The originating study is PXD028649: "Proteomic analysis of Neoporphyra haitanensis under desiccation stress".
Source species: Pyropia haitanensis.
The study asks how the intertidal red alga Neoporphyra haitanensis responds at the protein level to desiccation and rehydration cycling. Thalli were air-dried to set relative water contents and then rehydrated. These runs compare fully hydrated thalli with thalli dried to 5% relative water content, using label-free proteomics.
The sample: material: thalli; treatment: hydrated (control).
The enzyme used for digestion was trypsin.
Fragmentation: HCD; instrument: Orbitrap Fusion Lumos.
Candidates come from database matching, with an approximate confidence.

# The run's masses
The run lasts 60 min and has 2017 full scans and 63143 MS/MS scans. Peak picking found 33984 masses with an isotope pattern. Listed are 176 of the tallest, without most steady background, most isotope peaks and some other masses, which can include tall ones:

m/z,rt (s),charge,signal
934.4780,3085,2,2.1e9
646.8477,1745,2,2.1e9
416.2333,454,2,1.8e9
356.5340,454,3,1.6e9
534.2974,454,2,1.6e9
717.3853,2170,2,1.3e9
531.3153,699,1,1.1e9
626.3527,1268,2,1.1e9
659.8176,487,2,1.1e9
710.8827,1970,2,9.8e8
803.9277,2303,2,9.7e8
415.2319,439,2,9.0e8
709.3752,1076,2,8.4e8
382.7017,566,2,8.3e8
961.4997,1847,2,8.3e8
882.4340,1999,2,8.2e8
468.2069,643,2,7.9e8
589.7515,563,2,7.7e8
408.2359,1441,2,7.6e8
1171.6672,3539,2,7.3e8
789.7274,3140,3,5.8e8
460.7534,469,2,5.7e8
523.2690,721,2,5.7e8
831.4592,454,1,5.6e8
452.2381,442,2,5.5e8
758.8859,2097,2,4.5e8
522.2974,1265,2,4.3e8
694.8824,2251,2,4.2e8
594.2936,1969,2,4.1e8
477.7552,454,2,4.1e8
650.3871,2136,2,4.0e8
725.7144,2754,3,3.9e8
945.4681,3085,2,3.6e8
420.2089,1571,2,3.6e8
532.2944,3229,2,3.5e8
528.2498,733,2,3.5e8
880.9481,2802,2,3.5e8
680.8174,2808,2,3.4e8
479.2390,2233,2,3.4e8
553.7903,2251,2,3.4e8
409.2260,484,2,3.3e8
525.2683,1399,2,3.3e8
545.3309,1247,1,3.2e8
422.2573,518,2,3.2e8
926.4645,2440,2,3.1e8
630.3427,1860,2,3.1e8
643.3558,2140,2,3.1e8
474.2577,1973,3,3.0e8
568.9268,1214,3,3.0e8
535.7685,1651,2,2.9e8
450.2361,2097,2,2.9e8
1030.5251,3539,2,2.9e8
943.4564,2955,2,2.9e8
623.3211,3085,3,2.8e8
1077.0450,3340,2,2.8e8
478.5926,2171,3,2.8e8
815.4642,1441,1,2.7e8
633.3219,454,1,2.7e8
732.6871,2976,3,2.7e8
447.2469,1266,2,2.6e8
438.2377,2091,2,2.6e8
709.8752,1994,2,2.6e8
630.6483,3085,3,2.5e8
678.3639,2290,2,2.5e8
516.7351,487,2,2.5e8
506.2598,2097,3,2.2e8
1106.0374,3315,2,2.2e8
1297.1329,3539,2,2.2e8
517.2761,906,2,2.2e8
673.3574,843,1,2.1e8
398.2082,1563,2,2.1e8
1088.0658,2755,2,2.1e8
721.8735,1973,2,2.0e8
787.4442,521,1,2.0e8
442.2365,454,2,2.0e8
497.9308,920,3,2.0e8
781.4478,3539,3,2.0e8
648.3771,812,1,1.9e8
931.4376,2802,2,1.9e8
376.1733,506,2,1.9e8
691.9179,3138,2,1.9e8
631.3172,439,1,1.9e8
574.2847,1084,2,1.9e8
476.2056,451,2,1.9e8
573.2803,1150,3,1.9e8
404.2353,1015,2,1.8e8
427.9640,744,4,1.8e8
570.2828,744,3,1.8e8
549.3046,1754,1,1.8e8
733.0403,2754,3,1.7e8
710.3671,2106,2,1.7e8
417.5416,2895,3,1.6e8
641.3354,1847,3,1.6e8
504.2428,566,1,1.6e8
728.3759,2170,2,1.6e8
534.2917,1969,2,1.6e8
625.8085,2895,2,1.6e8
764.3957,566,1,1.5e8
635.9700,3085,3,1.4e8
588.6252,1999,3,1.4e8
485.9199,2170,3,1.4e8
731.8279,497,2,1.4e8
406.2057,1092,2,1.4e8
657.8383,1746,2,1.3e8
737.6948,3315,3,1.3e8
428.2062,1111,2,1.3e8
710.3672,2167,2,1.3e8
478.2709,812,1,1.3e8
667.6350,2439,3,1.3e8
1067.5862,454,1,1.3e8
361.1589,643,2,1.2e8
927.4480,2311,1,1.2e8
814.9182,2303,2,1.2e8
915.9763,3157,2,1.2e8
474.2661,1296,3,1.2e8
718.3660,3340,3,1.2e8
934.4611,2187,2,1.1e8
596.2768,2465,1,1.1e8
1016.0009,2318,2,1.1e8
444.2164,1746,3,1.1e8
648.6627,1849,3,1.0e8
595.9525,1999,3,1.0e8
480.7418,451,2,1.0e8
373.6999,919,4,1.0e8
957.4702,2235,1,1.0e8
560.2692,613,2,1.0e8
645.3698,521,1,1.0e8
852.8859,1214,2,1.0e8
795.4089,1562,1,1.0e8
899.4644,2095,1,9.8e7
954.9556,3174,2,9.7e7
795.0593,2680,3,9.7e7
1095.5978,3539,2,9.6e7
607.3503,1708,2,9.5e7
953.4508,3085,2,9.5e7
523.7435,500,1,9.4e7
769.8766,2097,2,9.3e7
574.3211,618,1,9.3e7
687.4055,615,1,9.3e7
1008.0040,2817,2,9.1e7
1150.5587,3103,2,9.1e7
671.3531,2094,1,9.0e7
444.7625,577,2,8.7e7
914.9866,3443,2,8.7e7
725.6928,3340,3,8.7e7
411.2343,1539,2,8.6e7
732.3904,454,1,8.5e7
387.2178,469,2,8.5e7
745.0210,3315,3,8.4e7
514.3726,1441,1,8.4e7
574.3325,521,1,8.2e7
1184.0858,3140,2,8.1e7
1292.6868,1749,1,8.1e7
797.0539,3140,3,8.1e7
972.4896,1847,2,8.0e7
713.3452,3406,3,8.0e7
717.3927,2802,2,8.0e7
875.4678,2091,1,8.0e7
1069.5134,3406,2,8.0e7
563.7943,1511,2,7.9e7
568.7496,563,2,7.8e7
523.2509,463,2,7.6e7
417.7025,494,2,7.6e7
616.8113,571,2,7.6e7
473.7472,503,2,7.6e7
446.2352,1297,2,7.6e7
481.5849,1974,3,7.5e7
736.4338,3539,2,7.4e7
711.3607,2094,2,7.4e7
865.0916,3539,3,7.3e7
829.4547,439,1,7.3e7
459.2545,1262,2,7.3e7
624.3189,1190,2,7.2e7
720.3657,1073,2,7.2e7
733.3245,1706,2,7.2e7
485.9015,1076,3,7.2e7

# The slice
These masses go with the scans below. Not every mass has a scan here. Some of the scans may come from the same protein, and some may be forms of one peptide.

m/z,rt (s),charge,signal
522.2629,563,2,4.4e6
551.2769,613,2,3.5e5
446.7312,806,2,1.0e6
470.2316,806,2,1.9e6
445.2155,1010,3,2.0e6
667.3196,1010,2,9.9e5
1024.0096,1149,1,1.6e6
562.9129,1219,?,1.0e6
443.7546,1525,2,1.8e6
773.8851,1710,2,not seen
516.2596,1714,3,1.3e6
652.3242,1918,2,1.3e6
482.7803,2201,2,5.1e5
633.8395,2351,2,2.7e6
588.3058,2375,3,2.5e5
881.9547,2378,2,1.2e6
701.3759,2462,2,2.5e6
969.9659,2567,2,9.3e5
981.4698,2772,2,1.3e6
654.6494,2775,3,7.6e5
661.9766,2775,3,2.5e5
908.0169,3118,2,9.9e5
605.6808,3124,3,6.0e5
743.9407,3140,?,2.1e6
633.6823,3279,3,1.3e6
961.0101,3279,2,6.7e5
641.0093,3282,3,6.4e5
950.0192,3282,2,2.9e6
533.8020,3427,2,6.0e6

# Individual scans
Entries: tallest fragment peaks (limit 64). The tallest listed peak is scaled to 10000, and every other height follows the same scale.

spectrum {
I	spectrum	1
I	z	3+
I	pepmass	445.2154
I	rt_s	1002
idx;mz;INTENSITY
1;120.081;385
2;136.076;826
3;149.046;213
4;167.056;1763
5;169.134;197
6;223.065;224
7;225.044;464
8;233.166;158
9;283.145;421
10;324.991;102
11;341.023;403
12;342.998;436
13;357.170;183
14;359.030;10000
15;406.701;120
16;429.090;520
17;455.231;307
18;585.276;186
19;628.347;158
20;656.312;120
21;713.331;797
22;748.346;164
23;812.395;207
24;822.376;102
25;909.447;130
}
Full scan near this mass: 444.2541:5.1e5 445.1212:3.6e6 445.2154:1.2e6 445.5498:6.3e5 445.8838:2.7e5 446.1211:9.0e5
Interpretation: YFNPVGAHESGR
How sure: fairly confident
Other candidates: none found
From: Uncharacterized protein (I4F81_002140, A0ACC3BNJ6, Pyropia yezoensis)
Peak assignments: 120.08 (Imm-F); 136.08 (Imm-Y); 283.15 (a(2)); 357.17 (y(7)(2+)); 406.70 (y(8)(2+)); 455.23 (y(9)(2+)); 585.28 (y(5)); 656.31 (y(6)); 713.33 (y(7)); 812.40 (y(8)); 909.45 (y(9))

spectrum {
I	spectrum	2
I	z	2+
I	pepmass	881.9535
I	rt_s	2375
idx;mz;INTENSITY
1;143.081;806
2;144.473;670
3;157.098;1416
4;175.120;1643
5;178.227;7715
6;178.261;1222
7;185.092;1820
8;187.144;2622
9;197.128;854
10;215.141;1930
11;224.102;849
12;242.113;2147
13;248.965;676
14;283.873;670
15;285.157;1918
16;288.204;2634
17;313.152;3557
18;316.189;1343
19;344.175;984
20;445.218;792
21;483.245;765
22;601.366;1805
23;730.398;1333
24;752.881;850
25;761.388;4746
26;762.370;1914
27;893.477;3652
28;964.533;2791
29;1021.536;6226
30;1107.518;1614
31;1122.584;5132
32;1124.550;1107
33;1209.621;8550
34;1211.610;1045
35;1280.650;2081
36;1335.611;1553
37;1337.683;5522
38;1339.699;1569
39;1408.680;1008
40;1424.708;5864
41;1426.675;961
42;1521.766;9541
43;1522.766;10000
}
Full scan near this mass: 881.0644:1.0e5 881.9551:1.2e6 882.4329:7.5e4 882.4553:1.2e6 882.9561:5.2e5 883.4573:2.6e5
Interpretation: AAVPSGASTGAYEALELR
How sure: confident
Other candidates: none found
From: Uncharacterized protein (I4F81_006518, A0ACC3C1X4, Pyropia yezoensis)
Peak assignments: 143.08 (b(2)); 157.10 (int. PS-28); 175.12 (y(1)); 185.09 (int. PS); 197.13 (int. VP); 224.10 (int. PSG-18); 242.11 (int. PSG); 288.20 (y(2)); 313.15 (int. PSGA); 601.37 (y(5)); 730.40 (y(6)); 752.88 (y(15)-17(2+)); 761.39 (y(15)(2+)); 893.48 (y(7)); 1021.54 (y(9)); 1122.58 (y(10)); 1209.62 (y(11)); 1280.65 (y(12)); 1337.68 (y(13)); 1424.71 (y(14)); 1521.77 (y(15)); 1522.77 (y(15)+i)

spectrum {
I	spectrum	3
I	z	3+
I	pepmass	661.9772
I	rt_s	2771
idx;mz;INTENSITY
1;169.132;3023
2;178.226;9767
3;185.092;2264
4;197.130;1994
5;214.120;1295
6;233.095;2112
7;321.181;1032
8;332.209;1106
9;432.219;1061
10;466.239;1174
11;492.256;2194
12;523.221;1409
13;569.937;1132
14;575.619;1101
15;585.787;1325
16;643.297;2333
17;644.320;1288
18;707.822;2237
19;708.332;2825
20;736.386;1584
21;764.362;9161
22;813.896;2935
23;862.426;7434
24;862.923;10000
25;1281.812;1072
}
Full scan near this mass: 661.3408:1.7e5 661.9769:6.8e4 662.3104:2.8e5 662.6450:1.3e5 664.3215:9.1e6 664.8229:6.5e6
Interpretation: EMPVLEDAEIGATNPYGR with a sodium ion in place of a proton (+21.982 Da); the site is not settled
How sure: tentative
Other candidates: none found
From: Uncharacterized protein (I4F81_002140, A0ACC3BNJ6, Pyropia yezoensis), if the peptide is right
Peak assignments: 197.13 (int. PV); 233.10 (a(2)); 466.24 (y(9)-17(2+)); 492.26 (y(4)); 585.79 (y(11)(2+)); 643.30 (y(12)(2+)); 707.82 (y(13)(2+)); 764.36 (y(14)(2+)); 813.90 (y(15)(2+)); 862.43 (y(16)(2+)); 862.92 (y(16)(2+)+i)

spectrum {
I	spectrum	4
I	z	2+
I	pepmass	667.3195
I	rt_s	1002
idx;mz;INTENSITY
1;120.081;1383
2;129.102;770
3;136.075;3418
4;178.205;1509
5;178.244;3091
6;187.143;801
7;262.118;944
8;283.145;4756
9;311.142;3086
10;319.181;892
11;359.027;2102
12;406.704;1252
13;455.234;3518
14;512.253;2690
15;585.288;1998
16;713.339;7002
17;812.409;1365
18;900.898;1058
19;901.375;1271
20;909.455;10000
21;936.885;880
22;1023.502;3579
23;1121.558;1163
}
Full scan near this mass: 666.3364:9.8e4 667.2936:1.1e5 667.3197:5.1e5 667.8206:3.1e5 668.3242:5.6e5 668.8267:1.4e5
The same neutral mass as scan 1, in a different charge state and at about the same time. Recurring here: that scan's y(5), y(7), y(8), y(8)(2+), y(9) and y(9)(2+).
Interpretation: YFNPVGAHESGR
How sure: fairly confident
Other candidates: none found
From: Uncharacterized protein (I4F81_002140, A0ACC3BNJ6, Pyropia yezoensis)
Peak assignments: 120.08 (Imm-F); 136.08 (Imm-Y); 262.12 (int. FN); 283.15 (a(2)); 311.14 (b(2)); 319.18 (y(3)); 406.70 (y(8)(2+)); 455.23 (y(9)(2+)); 512.25 (y(10)(2+)); 585.29 (y(5)); 713.34 (y(7)); 812.41 (y(8)); 909.46 (y(9)); 1023.50 (y(10))

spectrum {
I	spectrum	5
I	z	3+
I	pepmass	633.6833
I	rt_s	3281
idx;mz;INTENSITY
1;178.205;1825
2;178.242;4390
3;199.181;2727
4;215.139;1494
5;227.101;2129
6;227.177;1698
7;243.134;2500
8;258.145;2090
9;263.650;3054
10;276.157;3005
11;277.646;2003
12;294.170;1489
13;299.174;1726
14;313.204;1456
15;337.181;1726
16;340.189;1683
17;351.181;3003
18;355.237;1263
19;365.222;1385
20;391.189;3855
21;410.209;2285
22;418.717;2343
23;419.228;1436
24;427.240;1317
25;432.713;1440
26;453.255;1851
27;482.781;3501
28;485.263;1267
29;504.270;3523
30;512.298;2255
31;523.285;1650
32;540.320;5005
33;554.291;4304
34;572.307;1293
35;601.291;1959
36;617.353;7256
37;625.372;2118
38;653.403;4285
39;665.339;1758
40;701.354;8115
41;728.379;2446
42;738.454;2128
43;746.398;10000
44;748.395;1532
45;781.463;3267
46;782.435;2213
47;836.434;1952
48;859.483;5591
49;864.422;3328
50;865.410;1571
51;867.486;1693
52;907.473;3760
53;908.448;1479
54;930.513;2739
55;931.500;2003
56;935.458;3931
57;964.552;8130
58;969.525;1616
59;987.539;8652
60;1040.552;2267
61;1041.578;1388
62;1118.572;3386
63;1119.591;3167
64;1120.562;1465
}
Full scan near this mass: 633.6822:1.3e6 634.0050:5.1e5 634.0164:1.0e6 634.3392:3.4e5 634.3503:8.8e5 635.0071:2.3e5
Interpretation: ILQQGIQMGAIELLDEK
How sure: confident
Other candidates: none found
From: Uncharacterized protein (I4F81_003334, A0ACC3BRW8, Pyropia yezoensis)
Peak assignments: 199.18 (a(2)); 215.14 (int. IE-28); 227.18 (b(2)); 243.13 (int. IE); 258.15 (y(2)-18); 276.16 (y(2)); 299.17 (int. QGI); 355.24 (b(3)); 391.19 (y(3)); 504.27 (y(4)); 523.29 (b(5)-17); 540.32 (b(5)); 617.35 (y(5)); 653.40 (b(6)); 728.38 (y(6)-18); 746.40 (y(6)); 781.46 (b(7)); 859.48 (y(7)); 930.51 (y(8)); 969.53 (b(9)); 987.54 (y(9)); 1040.55 (b(10)); 1118.57 (y(10))

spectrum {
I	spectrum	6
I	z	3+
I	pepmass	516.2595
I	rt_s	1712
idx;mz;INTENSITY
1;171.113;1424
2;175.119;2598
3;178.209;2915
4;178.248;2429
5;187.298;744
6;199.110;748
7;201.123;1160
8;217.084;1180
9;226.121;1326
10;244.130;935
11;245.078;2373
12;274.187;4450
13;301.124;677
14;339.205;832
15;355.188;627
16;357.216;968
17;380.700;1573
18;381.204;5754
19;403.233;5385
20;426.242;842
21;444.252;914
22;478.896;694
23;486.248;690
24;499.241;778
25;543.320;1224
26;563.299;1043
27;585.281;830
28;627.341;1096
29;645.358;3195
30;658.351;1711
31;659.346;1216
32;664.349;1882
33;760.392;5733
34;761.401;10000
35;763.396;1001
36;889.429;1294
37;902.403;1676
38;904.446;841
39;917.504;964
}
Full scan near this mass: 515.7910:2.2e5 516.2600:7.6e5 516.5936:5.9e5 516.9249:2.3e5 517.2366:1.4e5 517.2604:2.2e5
Interpretation: DKLSVDEDELEVR
How sure: confident
Other candidates: none found
From: Uncharacterized protein (I4F81_003334, A0ACC3BRW8, Pyropia yezoensis)
Peak assignments: 175.12 (y(1)); 201.12 (int. LS); 217.08 (int. DE-28); 226.12 (b(2)-18); 244.13 (b(2)); 245.08 (int. DE); 274.19 (y(2)); 339.21 (b(3)-18); 357.22 (b(3)); 380.70 (y(6)(2+)); 403.23 (y(3)); 426.24 (b(4)-18); 444.25 (b(4)); 543.32 (b(5)); 627.34 (y(5)-18); 645.36 (y(5)); 658.35 (b(6)); 760.39 (y(6)); 889.43 (y(7)); 902.40 (b(8))

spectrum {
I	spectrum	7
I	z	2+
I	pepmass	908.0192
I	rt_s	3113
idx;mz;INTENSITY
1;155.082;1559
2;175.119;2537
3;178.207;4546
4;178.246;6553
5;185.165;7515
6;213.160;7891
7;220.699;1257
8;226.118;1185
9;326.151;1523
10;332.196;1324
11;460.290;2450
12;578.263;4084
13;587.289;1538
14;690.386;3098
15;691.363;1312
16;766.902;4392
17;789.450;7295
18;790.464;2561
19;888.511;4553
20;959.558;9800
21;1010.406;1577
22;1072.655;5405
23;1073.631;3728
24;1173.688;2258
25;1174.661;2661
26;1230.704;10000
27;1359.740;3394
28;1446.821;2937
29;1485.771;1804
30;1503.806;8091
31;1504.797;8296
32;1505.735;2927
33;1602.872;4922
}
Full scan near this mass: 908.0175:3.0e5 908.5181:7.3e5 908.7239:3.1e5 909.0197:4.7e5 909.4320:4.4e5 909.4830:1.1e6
Interpretation: VIVGSEGTLAVVTEATLR
How sure: confident
Other candidates: none found
From: Uncharacterized protein (I4F81_003334, A0ACC3BRW8, Pyropia yezoensis)
Peak assignments: 175.12 (y(1)); 185.17 (a(2)); 213.16 (b(2)); 460.29 (y(4)); 690.39 (y(6)); 789.45 (y(7)); 888.51 (y(8)); 959.56 (y(9)); 1072.66 (y(10)); 1173.69 (y(11)); 1230.70 (y(12)); 1359.74 (y(13)); 1503.81 (y(15)); 1504.80 (y(15)+i); 1602.87 (y(16))

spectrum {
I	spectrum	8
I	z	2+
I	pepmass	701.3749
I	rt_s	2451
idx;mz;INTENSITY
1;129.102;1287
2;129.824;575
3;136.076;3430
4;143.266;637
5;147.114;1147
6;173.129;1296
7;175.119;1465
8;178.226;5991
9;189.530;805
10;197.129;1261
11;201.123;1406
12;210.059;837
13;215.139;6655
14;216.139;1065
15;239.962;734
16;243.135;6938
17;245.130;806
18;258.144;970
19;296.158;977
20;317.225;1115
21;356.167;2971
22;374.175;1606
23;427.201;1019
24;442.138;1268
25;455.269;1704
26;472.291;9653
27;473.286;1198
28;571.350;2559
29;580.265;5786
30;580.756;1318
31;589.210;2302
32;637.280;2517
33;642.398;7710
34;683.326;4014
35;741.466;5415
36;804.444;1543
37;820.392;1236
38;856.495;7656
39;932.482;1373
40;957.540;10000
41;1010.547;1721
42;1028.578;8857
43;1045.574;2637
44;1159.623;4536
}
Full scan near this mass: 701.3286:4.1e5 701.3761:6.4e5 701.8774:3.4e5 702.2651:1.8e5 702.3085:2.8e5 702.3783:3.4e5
Interpretation: ELMATDVAVPLSR
How sure: confident
Other candidates: none found
From: Uncharacterized protein (I4F81_003334, A0ACC3BRW8, Pyropia yezoensis)
Peak assignments: 173.13 (int. LS-28); 175.12 (y(1)); 197.13 (int. VP); 201.12 (int. LS); 215.14 (a(2)); 243.14 (b(2)); 356.17 (b(3)-18); 374.18 (b(3)); 427.20 (b(4)-18); 455.27 (y(4)-17); 472.29 (y(4)); 571.35 (y(5)); 642.40 (y(6)); 741.47 (y(7)); 856.50 (y(8)); 957.54 (y(9)); 1028.58 (y(10)); 1159.62 (y(11))

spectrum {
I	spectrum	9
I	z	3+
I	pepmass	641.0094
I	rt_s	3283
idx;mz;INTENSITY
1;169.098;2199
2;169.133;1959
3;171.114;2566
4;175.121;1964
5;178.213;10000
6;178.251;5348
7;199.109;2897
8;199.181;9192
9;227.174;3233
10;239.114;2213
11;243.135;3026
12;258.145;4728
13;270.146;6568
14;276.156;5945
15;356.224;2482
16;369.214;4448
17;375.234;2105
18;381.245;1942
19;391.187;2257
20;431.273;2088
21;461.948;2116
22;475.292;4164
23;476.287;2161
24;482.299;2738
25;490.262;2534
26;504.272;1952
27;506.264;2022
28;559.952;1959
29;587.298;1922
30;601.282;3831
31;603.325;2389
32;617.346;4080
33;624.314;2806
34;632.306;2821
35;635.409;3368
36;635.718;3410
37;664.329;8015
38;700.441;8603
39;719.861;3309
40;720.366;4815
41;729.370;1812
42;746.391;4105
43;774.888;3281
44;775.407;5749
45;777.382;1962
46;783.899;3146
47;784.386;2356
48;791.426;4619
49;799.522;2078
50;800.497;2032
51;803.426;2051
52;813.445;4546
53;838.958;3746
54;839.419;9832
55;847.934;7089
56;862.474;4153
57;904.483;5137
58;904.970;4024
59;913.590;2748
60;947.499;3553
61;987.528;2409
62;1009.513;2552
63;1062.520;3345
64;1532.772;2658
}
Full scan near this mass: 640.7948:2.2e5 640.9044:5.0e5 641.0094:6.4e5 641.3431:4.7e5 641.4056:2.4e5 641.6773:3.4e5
Interpretation: not identified

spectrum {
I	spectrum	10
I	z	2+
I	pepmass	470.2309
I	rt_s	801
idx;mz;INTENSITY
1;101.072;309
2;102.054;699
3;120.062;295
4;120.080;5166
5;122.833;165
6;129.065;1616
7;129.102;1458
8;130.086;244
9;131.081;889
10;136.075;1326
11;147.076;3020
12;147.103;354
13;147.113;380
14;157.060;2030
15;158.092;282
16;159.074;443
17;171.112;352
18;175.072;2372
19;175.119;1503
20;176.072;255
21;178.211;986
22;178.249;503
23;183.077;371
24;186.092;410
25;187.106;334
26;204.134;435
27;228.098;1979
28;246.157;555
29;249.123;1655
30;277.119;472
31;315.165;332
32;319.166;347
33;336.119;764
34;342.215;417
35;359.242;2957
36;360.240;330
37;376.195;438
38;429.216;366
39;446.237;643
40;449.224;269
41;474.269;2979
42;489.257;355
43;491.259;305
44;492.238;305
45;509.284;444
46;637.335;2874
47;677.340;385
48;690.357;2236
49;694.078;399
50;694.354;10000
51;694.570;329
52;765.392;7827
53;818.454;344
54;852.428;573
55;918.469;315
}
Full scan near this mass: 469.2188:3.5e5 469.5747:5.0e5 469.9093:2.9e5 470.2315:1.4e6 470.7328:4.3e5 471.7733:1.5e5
Interpretation: SSAGYDLAR
How sure: confident
Other candidates: none found
From: Uncharacterized protein (I4F81_003334, A0ACC3BRW8, Pyropia yezoensis)
Peak assignments: 101.07 (int. AG-28); 129.07 (int. AG); 136.08 (Imm-Y); 147.08 (a(2)); 157.06 (b(2)-18); 158.09 (y(1)-17); 175.07 (b(2)); 175.12 (y(1)); 228.10 (b(3)-18); 246.16 (y(2)); 336.12 (int. GYD); 342.22 (y(3)-17); 359.24 (y(3)); 474.27 (y(4)); 637.34 (y(5)); 694.35 (y(6)); 765.39 (y(7)); 852.43 (y(8))

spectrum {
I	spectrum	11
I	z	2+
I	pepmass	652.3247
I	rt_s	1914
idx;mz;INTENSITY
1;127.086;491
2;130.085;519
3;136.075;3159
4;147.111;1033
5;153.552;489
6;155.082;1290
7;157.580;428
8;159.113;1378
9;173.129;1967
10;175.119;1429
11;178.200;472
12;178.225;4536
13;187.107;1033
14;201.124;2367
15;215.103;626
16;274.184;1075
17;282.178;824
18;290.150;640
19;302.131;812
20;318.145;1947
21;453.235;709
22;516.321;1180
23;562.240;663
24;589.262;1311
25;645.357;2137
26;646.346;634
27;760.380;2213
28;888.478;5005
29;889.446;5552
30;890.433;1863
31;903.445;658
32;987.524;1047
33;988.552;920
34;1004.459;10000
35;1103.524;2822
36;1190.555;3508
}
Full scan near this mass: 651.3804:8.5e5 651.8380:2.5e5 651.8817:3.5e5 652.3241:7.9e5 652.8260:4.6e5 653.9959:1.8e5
Relative to scan 6, this peptide measures about 243.12 Da lighter. Recurring here: scan 6's y(1), y(2), y(5) and y(6). Moved by the same mass: scan 6's b(4) to 201.12 (b(2) here).
Interpretation: LSVDEDELEVR
How sure: confident
Other candidates: none found
From: Uncharacterized protein (I4F81_003334, A0ACC3BRW8, Pyropia yezoensis)
Peak assignments: 159.11 (int. SV-28); 173.13 (a(2)); 175.12 (y(1)); 187.11 (int. SV); 201.12 (b(2)); 215.10 (int. VD); 274.18 (y(2)); 282.18 (b(3)-18); 516.32 (y(4)); 645.36 (y(5)); 760.38 (y(6)); 1004.46 (y(8)); 1103.52 (y(9)); 1190.56 (y(10))

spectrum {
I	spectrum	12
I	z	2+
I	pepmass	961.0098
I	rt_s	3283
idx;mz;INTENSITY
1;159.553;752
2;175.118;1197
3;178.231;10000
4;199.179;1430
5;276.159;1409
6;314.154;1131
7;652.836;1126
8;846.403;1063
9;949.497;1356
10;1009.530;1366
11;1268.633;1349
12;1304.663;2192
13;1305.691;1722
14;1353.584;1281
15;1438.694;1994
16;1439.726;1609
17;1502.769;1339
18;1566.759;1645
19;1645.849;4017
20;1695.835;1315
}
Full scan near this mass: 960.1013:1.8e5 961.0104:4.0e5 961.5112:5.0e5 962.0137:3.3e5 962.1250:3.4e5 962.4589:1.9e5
Interpretation: ILQQGIQMGAIELLDEK plus a sodium ion in place of a proton (+21.982 Da), site not determined
How sure: tentative
Other candidates: none found
From: Uncharacterized protein (I4F81_003334, A0ACC3BRW8, Pyropia yezoensis), if the peptide is right
Peak assignments: 199.18 (a(2)); 276.16 (y(2)); 1009.53 (y(9)); 1268.63 (y(11)); 1304.66 (b(12)); 1438.69 (y(13)); 1566.76 (y(14)); 1645.85 (b(15))

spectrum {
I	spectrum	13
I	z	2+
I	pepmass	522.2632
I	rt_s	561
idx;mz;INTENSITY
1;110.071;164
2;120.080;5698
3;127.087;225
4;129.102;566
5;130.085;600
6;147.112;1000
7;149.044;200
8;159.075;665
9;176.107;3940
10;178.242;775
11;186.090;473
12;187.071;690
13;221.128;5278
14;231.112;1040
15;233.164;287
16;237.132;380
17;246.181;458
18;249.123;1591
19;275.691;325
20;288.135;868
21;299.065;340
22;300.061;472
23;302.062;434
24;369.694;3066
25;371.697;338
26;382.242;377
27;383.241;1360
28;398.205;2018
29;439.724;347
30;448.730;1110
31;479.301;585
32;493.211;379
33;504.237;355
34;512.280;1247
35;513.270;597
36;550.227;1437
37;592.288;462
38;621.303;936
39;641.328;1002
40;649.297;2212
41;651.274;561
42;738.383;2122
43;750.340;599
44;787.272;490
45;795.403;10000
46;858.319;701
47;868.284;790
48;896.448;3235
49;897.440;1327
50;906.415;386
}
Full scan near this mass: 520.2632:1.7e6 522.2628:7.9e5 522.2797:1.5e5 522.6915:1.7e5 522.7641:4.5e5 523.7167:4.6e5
Interpretation: FTGPEEHVK
How sure: confident
Other candidates: none found
From: Uncharacterized protein (I4F81_003334, A0ACC3BRW8, Pyropia yezoensis)
Peak assignments: 110.07 (Imm-H); 120.08 (Imm-F); 129.10 (y(1)-18); 130.09 (y(1)-17); 147.11 (y(1)); 159.08 (int. TG); 221.13 (a(2)); 231.11 (b(2)-18); 246.18 (y(2)); 249.12 (b(2)); 288.14 (b(3)-18); 369.69 (y(6)(2+)); 383.24 (y(3)); 398.21 (y(7)(2+)); 439.72 (y(8)-18(2+)); 448.73 (y(8)(2+)); 512.28 (y(4)); 641.33 (y(5)); 738.38 (y(6)); 795.40 (y(7)); 896.45 (y(8))

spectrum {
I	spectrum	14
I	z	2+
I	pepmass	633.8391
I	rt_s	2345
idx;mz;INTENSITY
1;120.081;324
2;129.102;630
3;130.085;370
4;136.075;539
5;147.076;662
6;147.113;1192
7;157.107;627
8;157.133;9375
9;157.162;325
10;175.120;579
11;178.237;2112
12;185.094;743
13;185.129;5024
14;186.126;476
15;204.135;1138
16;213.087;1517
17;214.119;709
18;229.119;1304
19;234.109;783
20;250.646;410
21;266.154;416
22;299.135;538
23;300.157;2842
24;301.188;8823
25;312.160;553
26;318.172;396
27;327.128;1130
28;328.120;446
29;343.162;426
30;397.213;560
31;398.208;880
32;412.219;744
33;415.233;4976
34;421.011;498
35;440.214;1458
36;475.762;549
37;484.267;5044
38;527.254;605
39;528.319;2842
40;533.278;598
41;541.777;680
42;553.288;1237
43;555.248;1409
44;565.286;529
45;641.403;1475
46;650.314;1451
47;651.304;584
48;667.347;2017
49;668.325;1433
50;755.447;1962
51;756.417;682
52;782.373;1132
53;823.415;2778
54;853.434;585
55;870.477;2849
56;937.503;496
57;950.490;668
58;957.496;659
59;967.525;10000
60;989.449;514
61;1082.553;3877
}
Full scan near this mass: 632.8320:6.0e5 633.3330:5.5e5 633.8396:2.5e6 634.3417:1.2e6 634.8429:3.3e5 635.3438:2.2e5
Interpretation: ALDPDNLLNPGK
How sure: confident
Other candidates: none found
From: Uncharacterized protein (I4F81_003334, A0ACC3BRW8, Pyropia yezoensis)
Peak assignments: 129.10 (y(1)-18); 130.09 (y(1)-17); 147.11 (y(1)); 157.13 (a(2)); 185.09 (int. DP-28); 185.13 (b(2)); 186.13 (y(2)-18); 204.14 (y(2)); 213.09 (int. DP); 229.12 (int. LD); 300.16 (b(3)); 301.19 (y(3)); 343.16 (int. DNL); 397.21 (b(4)); 398.21 (y(4)-17); 415.23 (y(4)); 440.21 (int. PDNL); 484.27 (y(9)(2+)); 528.32 (y(5)); 541.78 (y(10)(2+)); 641.40 (y(6)); 667.35 (int. PDNLLN); 755.45 (y(7)); 853.43 (y(8)-17); 870.48 (y(8)); 950.49 (y(9)-17); 967.53 (y(9)); 1082.55 (y(10))

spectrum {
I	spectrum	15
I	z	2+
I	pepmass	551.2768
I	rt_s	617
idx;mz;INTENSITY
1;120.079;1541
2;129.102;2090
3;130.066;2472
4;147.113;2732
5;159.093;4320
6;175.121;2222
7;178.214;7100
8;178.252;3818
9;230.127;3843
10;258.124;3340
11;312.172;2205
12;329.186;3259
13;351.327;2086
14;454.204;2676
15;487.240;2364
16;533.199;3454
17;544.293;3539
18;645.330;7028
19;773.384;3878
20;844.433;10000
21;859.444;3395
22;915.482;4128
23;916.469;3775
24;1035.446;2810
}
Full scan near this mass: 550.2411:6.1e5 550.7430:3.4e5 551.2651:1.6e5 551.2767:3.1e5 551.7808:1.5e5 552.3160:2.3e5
Interpretation: WAAQTSQPGR
How sure: confident
Other candidates: none found
From: Uncharacterized protein (I4F81_003334, A0ACC3BRW8, Pyropia yezoensis)
Peak assignments: 159.09 (Imm-W); 175.12 (y(1)); 230.13 (a(2)); 258.12 (b(2)); 312.17 (y(3)-17); 544.29 (y(5)); 645.33 (y(6)); 773.38 (y(7)); 844.43 (y(8)); 915.48 (y(9))

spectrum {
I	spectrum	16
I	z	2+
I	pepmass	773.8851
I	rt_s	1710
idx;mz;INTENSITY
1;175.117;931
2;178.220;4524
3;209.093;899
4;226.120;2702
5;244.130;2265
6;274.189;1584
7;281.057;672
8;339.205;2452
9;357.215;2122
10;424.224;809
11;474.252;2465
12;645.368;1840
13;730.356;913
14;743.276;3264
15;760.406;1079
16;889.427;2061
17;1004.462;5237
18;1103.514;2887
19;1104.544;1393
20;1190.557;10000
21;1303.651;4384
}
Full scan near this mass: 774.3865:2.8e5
Same neutral mass as scan 6, in a different charge state and at about the same time. The peaks in common include scan 6's b(2), b(3), y(1), y(2), y(5) and y(7).
Interpretation: DKLSVDEDELEVR
How sure: confident
Other candidates: none found
From: Uncharacterized protein (I4F81_003334, A0ACC3BRW8, Pyropia yezoensis)
Peak assignments: 175.12 (y(1)); 226.12 (b(2)-18); 244.13 (b(2)); 274.19 (y(2)); 339.21 (b(3)-18); 357.22 (b(3)); 645.37 (y(5)); 889.43 (y(7)); 1004.46 (y(8)); 1103.51 (y(9)); 1190.56 (y(10)); 1303.65 (y(11))

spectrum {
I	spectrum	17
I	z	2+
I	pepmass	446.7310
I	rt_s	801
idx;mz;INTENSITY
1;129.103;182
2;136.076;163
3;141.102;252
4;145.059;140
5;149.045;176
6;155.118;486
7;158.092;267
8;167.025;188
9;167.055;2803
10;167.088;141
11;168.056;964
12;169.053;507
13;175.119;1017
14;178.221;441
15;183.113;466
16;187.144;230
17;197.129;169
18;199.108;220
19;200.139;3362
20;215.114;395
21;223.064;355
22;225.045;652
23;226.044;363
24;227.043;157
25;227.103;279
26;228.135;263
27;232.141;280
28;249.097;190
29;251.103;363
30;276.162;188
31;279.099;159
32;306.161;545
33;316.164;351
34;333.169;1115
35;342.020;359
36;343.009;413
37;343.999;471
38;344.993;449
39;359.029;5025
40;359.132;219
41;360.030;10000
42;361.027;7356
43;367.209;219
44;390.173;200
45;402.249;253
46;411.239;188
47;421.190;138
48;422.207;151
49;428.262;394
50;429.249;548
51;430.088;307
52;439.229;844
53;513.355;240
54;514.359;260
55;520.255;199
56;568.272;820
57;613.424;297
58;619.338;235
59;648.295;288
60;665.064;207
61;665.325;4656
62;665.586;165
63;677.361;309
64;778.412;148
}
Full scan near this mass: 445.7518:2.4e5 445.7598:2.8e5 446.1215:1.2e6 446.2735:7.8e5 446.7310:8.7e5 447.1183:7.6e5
Interpretation: NIPEYTR
How sure: fairly confident
Other candidates: none found
From: Uncharacterized protein (I4F81_003334, A0ACC3BRW8, Pyropia yezoensis)
Peak assignments: 136.08 (Imm-Y); 158.09 (y(1)-17); 175.12 (y(1)); 200.14 (a(2)); 228.14 (b(2)); 276.16 (y(2)); 333.17 (y(5)(2+)); 422.21 (y(3)-17); 439.23 (y(3)); 568.27 (y(4)); 648.30 (y(5)-17); 665.33 (y(5)); 778.41 (y(6))

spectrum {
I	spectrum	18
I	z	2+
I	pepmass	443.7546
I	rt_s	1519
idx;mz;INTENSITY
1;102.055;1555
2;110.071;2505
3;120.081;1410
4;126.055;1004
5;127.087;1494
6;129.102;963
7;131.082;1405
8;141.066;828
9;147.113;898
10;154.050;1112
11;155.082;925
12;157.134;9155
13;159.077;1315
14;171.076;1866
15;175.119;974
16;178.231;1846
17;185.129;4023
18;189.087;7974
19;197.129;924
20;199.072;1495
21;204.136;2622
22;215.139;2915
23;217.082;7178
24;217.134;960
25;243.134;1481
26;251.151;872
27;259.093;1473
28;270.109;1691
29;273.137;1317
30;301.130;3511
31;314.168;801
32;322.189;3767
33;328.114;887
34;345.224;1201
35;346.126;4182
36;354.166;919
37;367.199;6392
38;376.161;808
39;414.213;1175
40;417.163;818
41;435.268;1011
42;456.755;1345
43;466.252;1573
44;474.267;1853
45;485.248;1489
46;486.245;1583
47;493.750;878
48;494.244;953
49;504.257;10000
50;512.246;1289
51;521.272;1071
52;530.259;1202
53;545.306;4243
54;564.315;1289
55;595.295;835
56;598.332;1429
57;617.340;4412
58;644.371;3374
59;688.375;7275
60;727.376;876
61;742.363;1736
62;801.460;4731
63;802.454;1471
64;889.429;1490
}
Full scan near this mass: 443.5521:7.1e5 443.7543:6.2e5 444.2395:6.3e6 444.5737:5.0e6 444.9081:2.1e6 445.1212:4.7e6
Interpretation: ELVAELGR
How sure: fairly confident
Other candidates: none found
From: Uncharacterized protein (I4F81_003334, A0ACC3BRW8, Pyropia yezoensis)
Peak assignments: 102.06 (a(1)); 175.12 (y(1)); 215.14 (a(2)); 243.13 (b(2)); 345.22 (y(3)); 474.27 (y(4)); 545.31 (y(5)); 644.37 (y(6))

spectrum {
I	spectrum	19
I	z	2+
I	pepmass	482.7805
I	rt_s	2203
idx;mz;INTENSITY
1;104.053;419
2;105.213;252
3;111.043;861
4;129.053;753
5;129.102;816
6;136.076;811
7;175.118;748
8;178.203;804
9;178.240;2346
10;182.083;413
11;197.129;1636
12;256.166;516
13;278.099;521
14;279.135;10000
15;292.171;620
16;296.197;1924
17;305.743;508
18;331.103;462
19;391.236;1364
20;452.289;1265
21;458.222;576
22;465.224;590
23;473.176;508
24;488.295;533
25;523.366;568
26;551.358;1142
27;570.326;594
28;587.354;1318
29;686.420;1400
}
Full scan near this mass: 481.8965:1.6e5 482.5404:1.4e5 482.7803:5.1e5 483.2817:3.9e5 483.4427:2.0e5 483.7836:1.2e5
Interpretation: YKVPVVPY
How sure: confident
Other candidates: none found
From: Uncharacterized protein (I4F81_003334, A0ACC3BRW8, Pyropia yezoensis)
Peak assignments: 136.08 (Imm-Y); 182.08 (y(1)); 197.13 (int. VP); 279.14 (y(2)); 292.17 (b(2)); 296.20 (int. VPV); 391.24 (b(3)); 488.30 (b(4)); 570.33 (b(5)-17); 587.35 (b(5)); 686.42 (b(6))

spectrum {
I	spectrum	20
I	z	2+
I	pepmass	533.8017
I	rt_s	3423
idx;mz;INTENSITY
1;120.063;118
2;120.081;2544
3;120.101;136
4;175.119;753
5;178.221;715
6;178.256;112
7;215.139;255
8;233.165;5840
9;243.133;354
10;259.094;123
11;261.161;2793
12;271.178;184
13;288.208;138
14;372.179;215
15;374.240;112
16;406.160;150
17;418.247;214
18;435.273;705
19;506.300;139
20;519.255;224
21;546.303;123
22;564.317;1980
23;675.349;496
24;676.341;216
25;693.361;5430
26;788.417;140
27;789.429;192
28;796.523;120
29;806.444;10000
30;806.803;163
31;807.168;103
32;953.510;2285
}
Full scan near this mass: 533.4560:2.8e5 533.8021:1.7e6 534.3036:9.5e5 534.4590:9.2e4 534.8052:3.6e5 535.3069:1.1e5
Interpretation: LFIEEFLR
How sure: confident
Other candidates: none found
From: Uncharacterized protein (I4F81_002140, A0ACC3BNJ6, Pyropia yezoensis)
Peak assignments: 120.08 (Imm-F); 175.12 (y(1)); 215.14 (int. IE-28); 233.17 (a(2)); 243.13 (int. IE); 259.09 (int. EE); 261.16 (b(2)); 271.18 (y(2)-17); 288.21 (y(2)); 372.18 (int. IEE); 374.24 (b(3)); 406.16 (int. EEF); 418.25 (y(3)-17); 435.27 (y(3)); 546.30 (y(4)-18); 564.32 (y(4)); 675.35 (y(5)-18); 676.34 (y(5)-17); 693.36 (y(5)); 789.43 (y(6)-17); 806.44 (y(6)); 953.51 (y(7))

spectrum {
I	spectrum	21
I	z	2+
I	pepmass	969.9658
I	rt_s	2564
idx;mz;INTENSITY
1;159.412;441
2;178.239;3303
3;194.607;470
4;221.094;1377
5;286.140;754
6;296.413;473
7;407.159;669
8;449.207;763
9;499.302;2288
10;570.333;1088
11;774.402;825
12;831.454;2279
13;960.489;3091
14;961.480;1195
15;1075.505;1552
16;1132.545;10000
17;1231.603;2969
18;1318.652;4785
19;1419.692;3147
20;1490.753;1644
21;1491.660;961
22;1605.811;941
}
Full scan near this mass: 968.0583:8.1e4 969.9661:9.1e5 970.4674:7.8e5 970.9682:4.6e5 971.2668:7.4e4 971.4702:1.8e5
Interpretation: YGLDATSVGDEGGFAPNIR
How sure: confident
Other candidates: none found
From: Uncharacterized protein (I4F81_006518, A0ACC3C1X4, Pyropia yezoensis)
Peak assignments: 221.09 (b(2)); 286.14 (int. GLD); 449.21 (b(4)); 499.30 (y(4)); 570.33 (y(5)); 831.45 (y(8)); 960.49 (y(9)); 1075.51 (y(10)); 1132.55 (y(11)); 1231.60 (y(12)); 1318.65 (y(13)); 1419.69 (y(14)); 1490.75 (y(15))

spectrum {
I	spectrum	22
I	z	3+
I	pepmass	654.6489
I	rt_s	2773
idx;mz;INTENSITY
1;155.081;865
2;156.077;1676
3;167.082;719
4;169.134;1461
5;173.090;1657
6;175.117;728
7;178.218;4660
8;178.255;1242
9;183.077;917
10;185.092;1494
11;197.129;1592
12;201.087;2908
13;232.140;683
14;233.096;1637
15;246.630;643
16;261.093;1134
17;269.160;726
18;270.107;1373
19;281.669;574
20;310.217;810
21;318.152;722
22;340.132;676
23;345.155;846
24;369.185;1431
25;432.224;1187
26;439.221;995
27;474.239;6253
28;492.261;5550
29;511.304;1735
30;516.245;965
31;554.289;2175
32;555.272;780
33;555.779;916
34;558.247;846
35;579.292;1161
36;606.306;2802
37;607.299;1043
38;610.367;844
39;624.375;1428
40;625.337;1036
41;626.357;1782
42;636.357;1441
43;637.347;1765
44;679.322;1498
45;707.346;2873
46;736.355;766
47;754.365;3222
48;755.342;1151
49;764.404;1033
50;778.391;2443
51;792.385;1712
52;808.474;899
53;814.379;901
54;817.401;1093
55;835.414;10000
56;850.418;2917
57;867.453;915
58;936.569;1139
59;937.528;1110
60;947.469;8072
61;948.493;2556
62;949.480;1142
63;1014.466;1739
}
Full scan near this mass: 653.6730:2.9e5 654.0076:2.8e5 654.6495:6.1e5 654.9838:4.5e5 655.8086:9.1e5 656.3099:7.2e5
Interpretation: EMPVLEDAEIGATNPYGR
How sure: confident
Other candidates: none found
From: Uncharacterized protein (I4F81_002140, A0ACC3BNJ6, Pyropia yezoensis)
Peak assignments: 175.12 (y(1)); 232.14 (y(2)); 233.10 (a(2)); 246.63 (y(4)(2+)); 261.09 (b(2)); 310.22 (int. PVL); 340.13 (b(3)-18); 492.26 (y(4)); 554.29 (int. PVLED); 606.31 (y(5)); 707.35 (y(6)); 778.39 (y(7)); 814.38 (b(7)); 817.40 (y(8)-18); 835.41 (y(8)); 948.49 (y(9)); 1014.47 (b(9))

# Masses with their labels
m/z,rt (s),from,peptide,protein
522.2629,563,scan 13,FTGPEEHVK,Uncharacterized protein (A0ACC3BRW8)
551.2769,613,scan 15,WAAQTSQPGR,Uncharacterized protein (A0ACC3BRW8)
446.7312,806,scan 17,NIPEYTR,Uncharacterized protein (A0ACC3BRW8)
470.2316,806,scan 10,SSAGYDLAR,Uncharacterized protein (A0ACC3BRW8)
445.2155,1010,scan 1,YFNPVGAHESGR,Uncharacterized protein (A0ACC3BNJ6)
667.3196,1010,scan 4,YFNPVGAHESGR,Uncharacterized protein (A0ACC3BNJ6)
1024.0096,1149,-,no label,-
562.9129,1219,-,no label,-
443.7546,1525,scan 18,ELVAELGR,Uncharacterized protein (A0ACC3BRW8)
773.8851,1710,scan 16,DKLSVDEDELEVR,Uncharacterized protein (A0ACC3BRW8)
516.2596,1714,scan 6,DKLSVDEDELEVR,Uncharacterized protein (A0ACC3BRW8)
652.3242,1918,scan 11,LSVDEDELEVR,Uncharacterized protein (A0ACC3BRW8)
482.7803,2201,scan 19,YKVPVVPY,Uncharacterized protein (A0ACC3BRW8)
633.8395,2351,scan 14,ALDPDNLLNPGK,Uncharacterized protein (A0ACC3BRW8)
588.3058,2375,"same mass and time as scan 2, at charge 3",AAVPSGASTGAYEALELR,Uncharacterized protein (A0ACC3C1X4)
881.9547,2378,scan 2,AAVPSGASTGAYEALELR,Uncharacterized protein (A0ACC3C1X4)
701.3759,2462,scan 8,ELMATDVAVPLSR,Uncharacterized protein (A0ACC3BRW8)
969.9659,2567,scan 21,YGLDATSVGDEGGFAPNIR,Uncharacterized protein (A0ACC3C1X4)
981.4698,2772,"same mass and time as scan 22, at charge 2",EMPVLEDAEIGATNPYGR,Uncharacterized protein (A0ACC3BNJ6)
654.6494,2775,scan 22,EMPVLEDAEIGATNPYGR,Uncharacterized protein (A0ACC3BNJ6)
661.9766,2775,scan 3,"EMPVLEDAEIGATNPYGR plus a sodium ion in place of a proton (+21.982 Da), site not determined (only a guess)","Uncharacterized protein (A0ACC3BNJ6), if the peptide is right"
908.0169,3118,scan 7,VIVGSEGTLAVVTEATLR,Uncharacterized protein (A0ACC3BRW8)
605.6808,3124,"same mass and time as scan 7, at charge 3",VIVGSEGTLAVVTEATLR,Uncharacterized protein (A0ACC3BRW8)
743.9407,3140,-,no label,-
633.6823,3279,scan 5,ILQQGIQMGAIELLDEK,Uncharacterized protein (A0ACC3BRW8)
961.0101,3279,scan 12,"ILQQGIQMGAIELLDEK, carrying a sodium ion in place of a proton (+21.982 Da) at an undetermined site (only a guess)","Uncharacterized protein (A0ACC3BRW8), if the peptide is right"
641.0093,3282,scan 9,no label,-
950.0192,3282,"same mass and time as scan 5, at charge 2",ILQQGIQMGAIELLDEK,Uncharacterized protein (A0ACC3BRW8)
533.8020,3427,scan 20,LFIEEFLR,Uncharacterized protein (A0ACC3BNJ6)

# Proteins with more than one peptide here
- Scans 1, 4, 20 and 22: 3 peptides of Uncharacterized protein (I4F81_002140, A0ACC3BNJ6, Pyropia yezoensis). These scans cover residues 140-157, 160-167 and 183-194 of its 346 residues. Scan 3 may belong here too.
- Scans 2 and 21: 2 peptides of Uncharacterized protein (I4F81_006518, A0ACC3C1X4, Pyropia yezoensis). These scans cover residues 47-64 and 215-233 of its 451 residues.
- Scans 5, 6, 7, 8, 10, 11, 13, 14, 15, 16, 17, 18 and 19: 12 peptides of Uncharacterized protein (I4F81_003334, A0ACC3BRW8, Pyropia yezoensis). These scans cover residues 624-644, 679-686, 800-826, 829-835, 854-870, 893-901, 939-961 and 1058-1069 of its 1098 residues. Scan 12 may belong here too.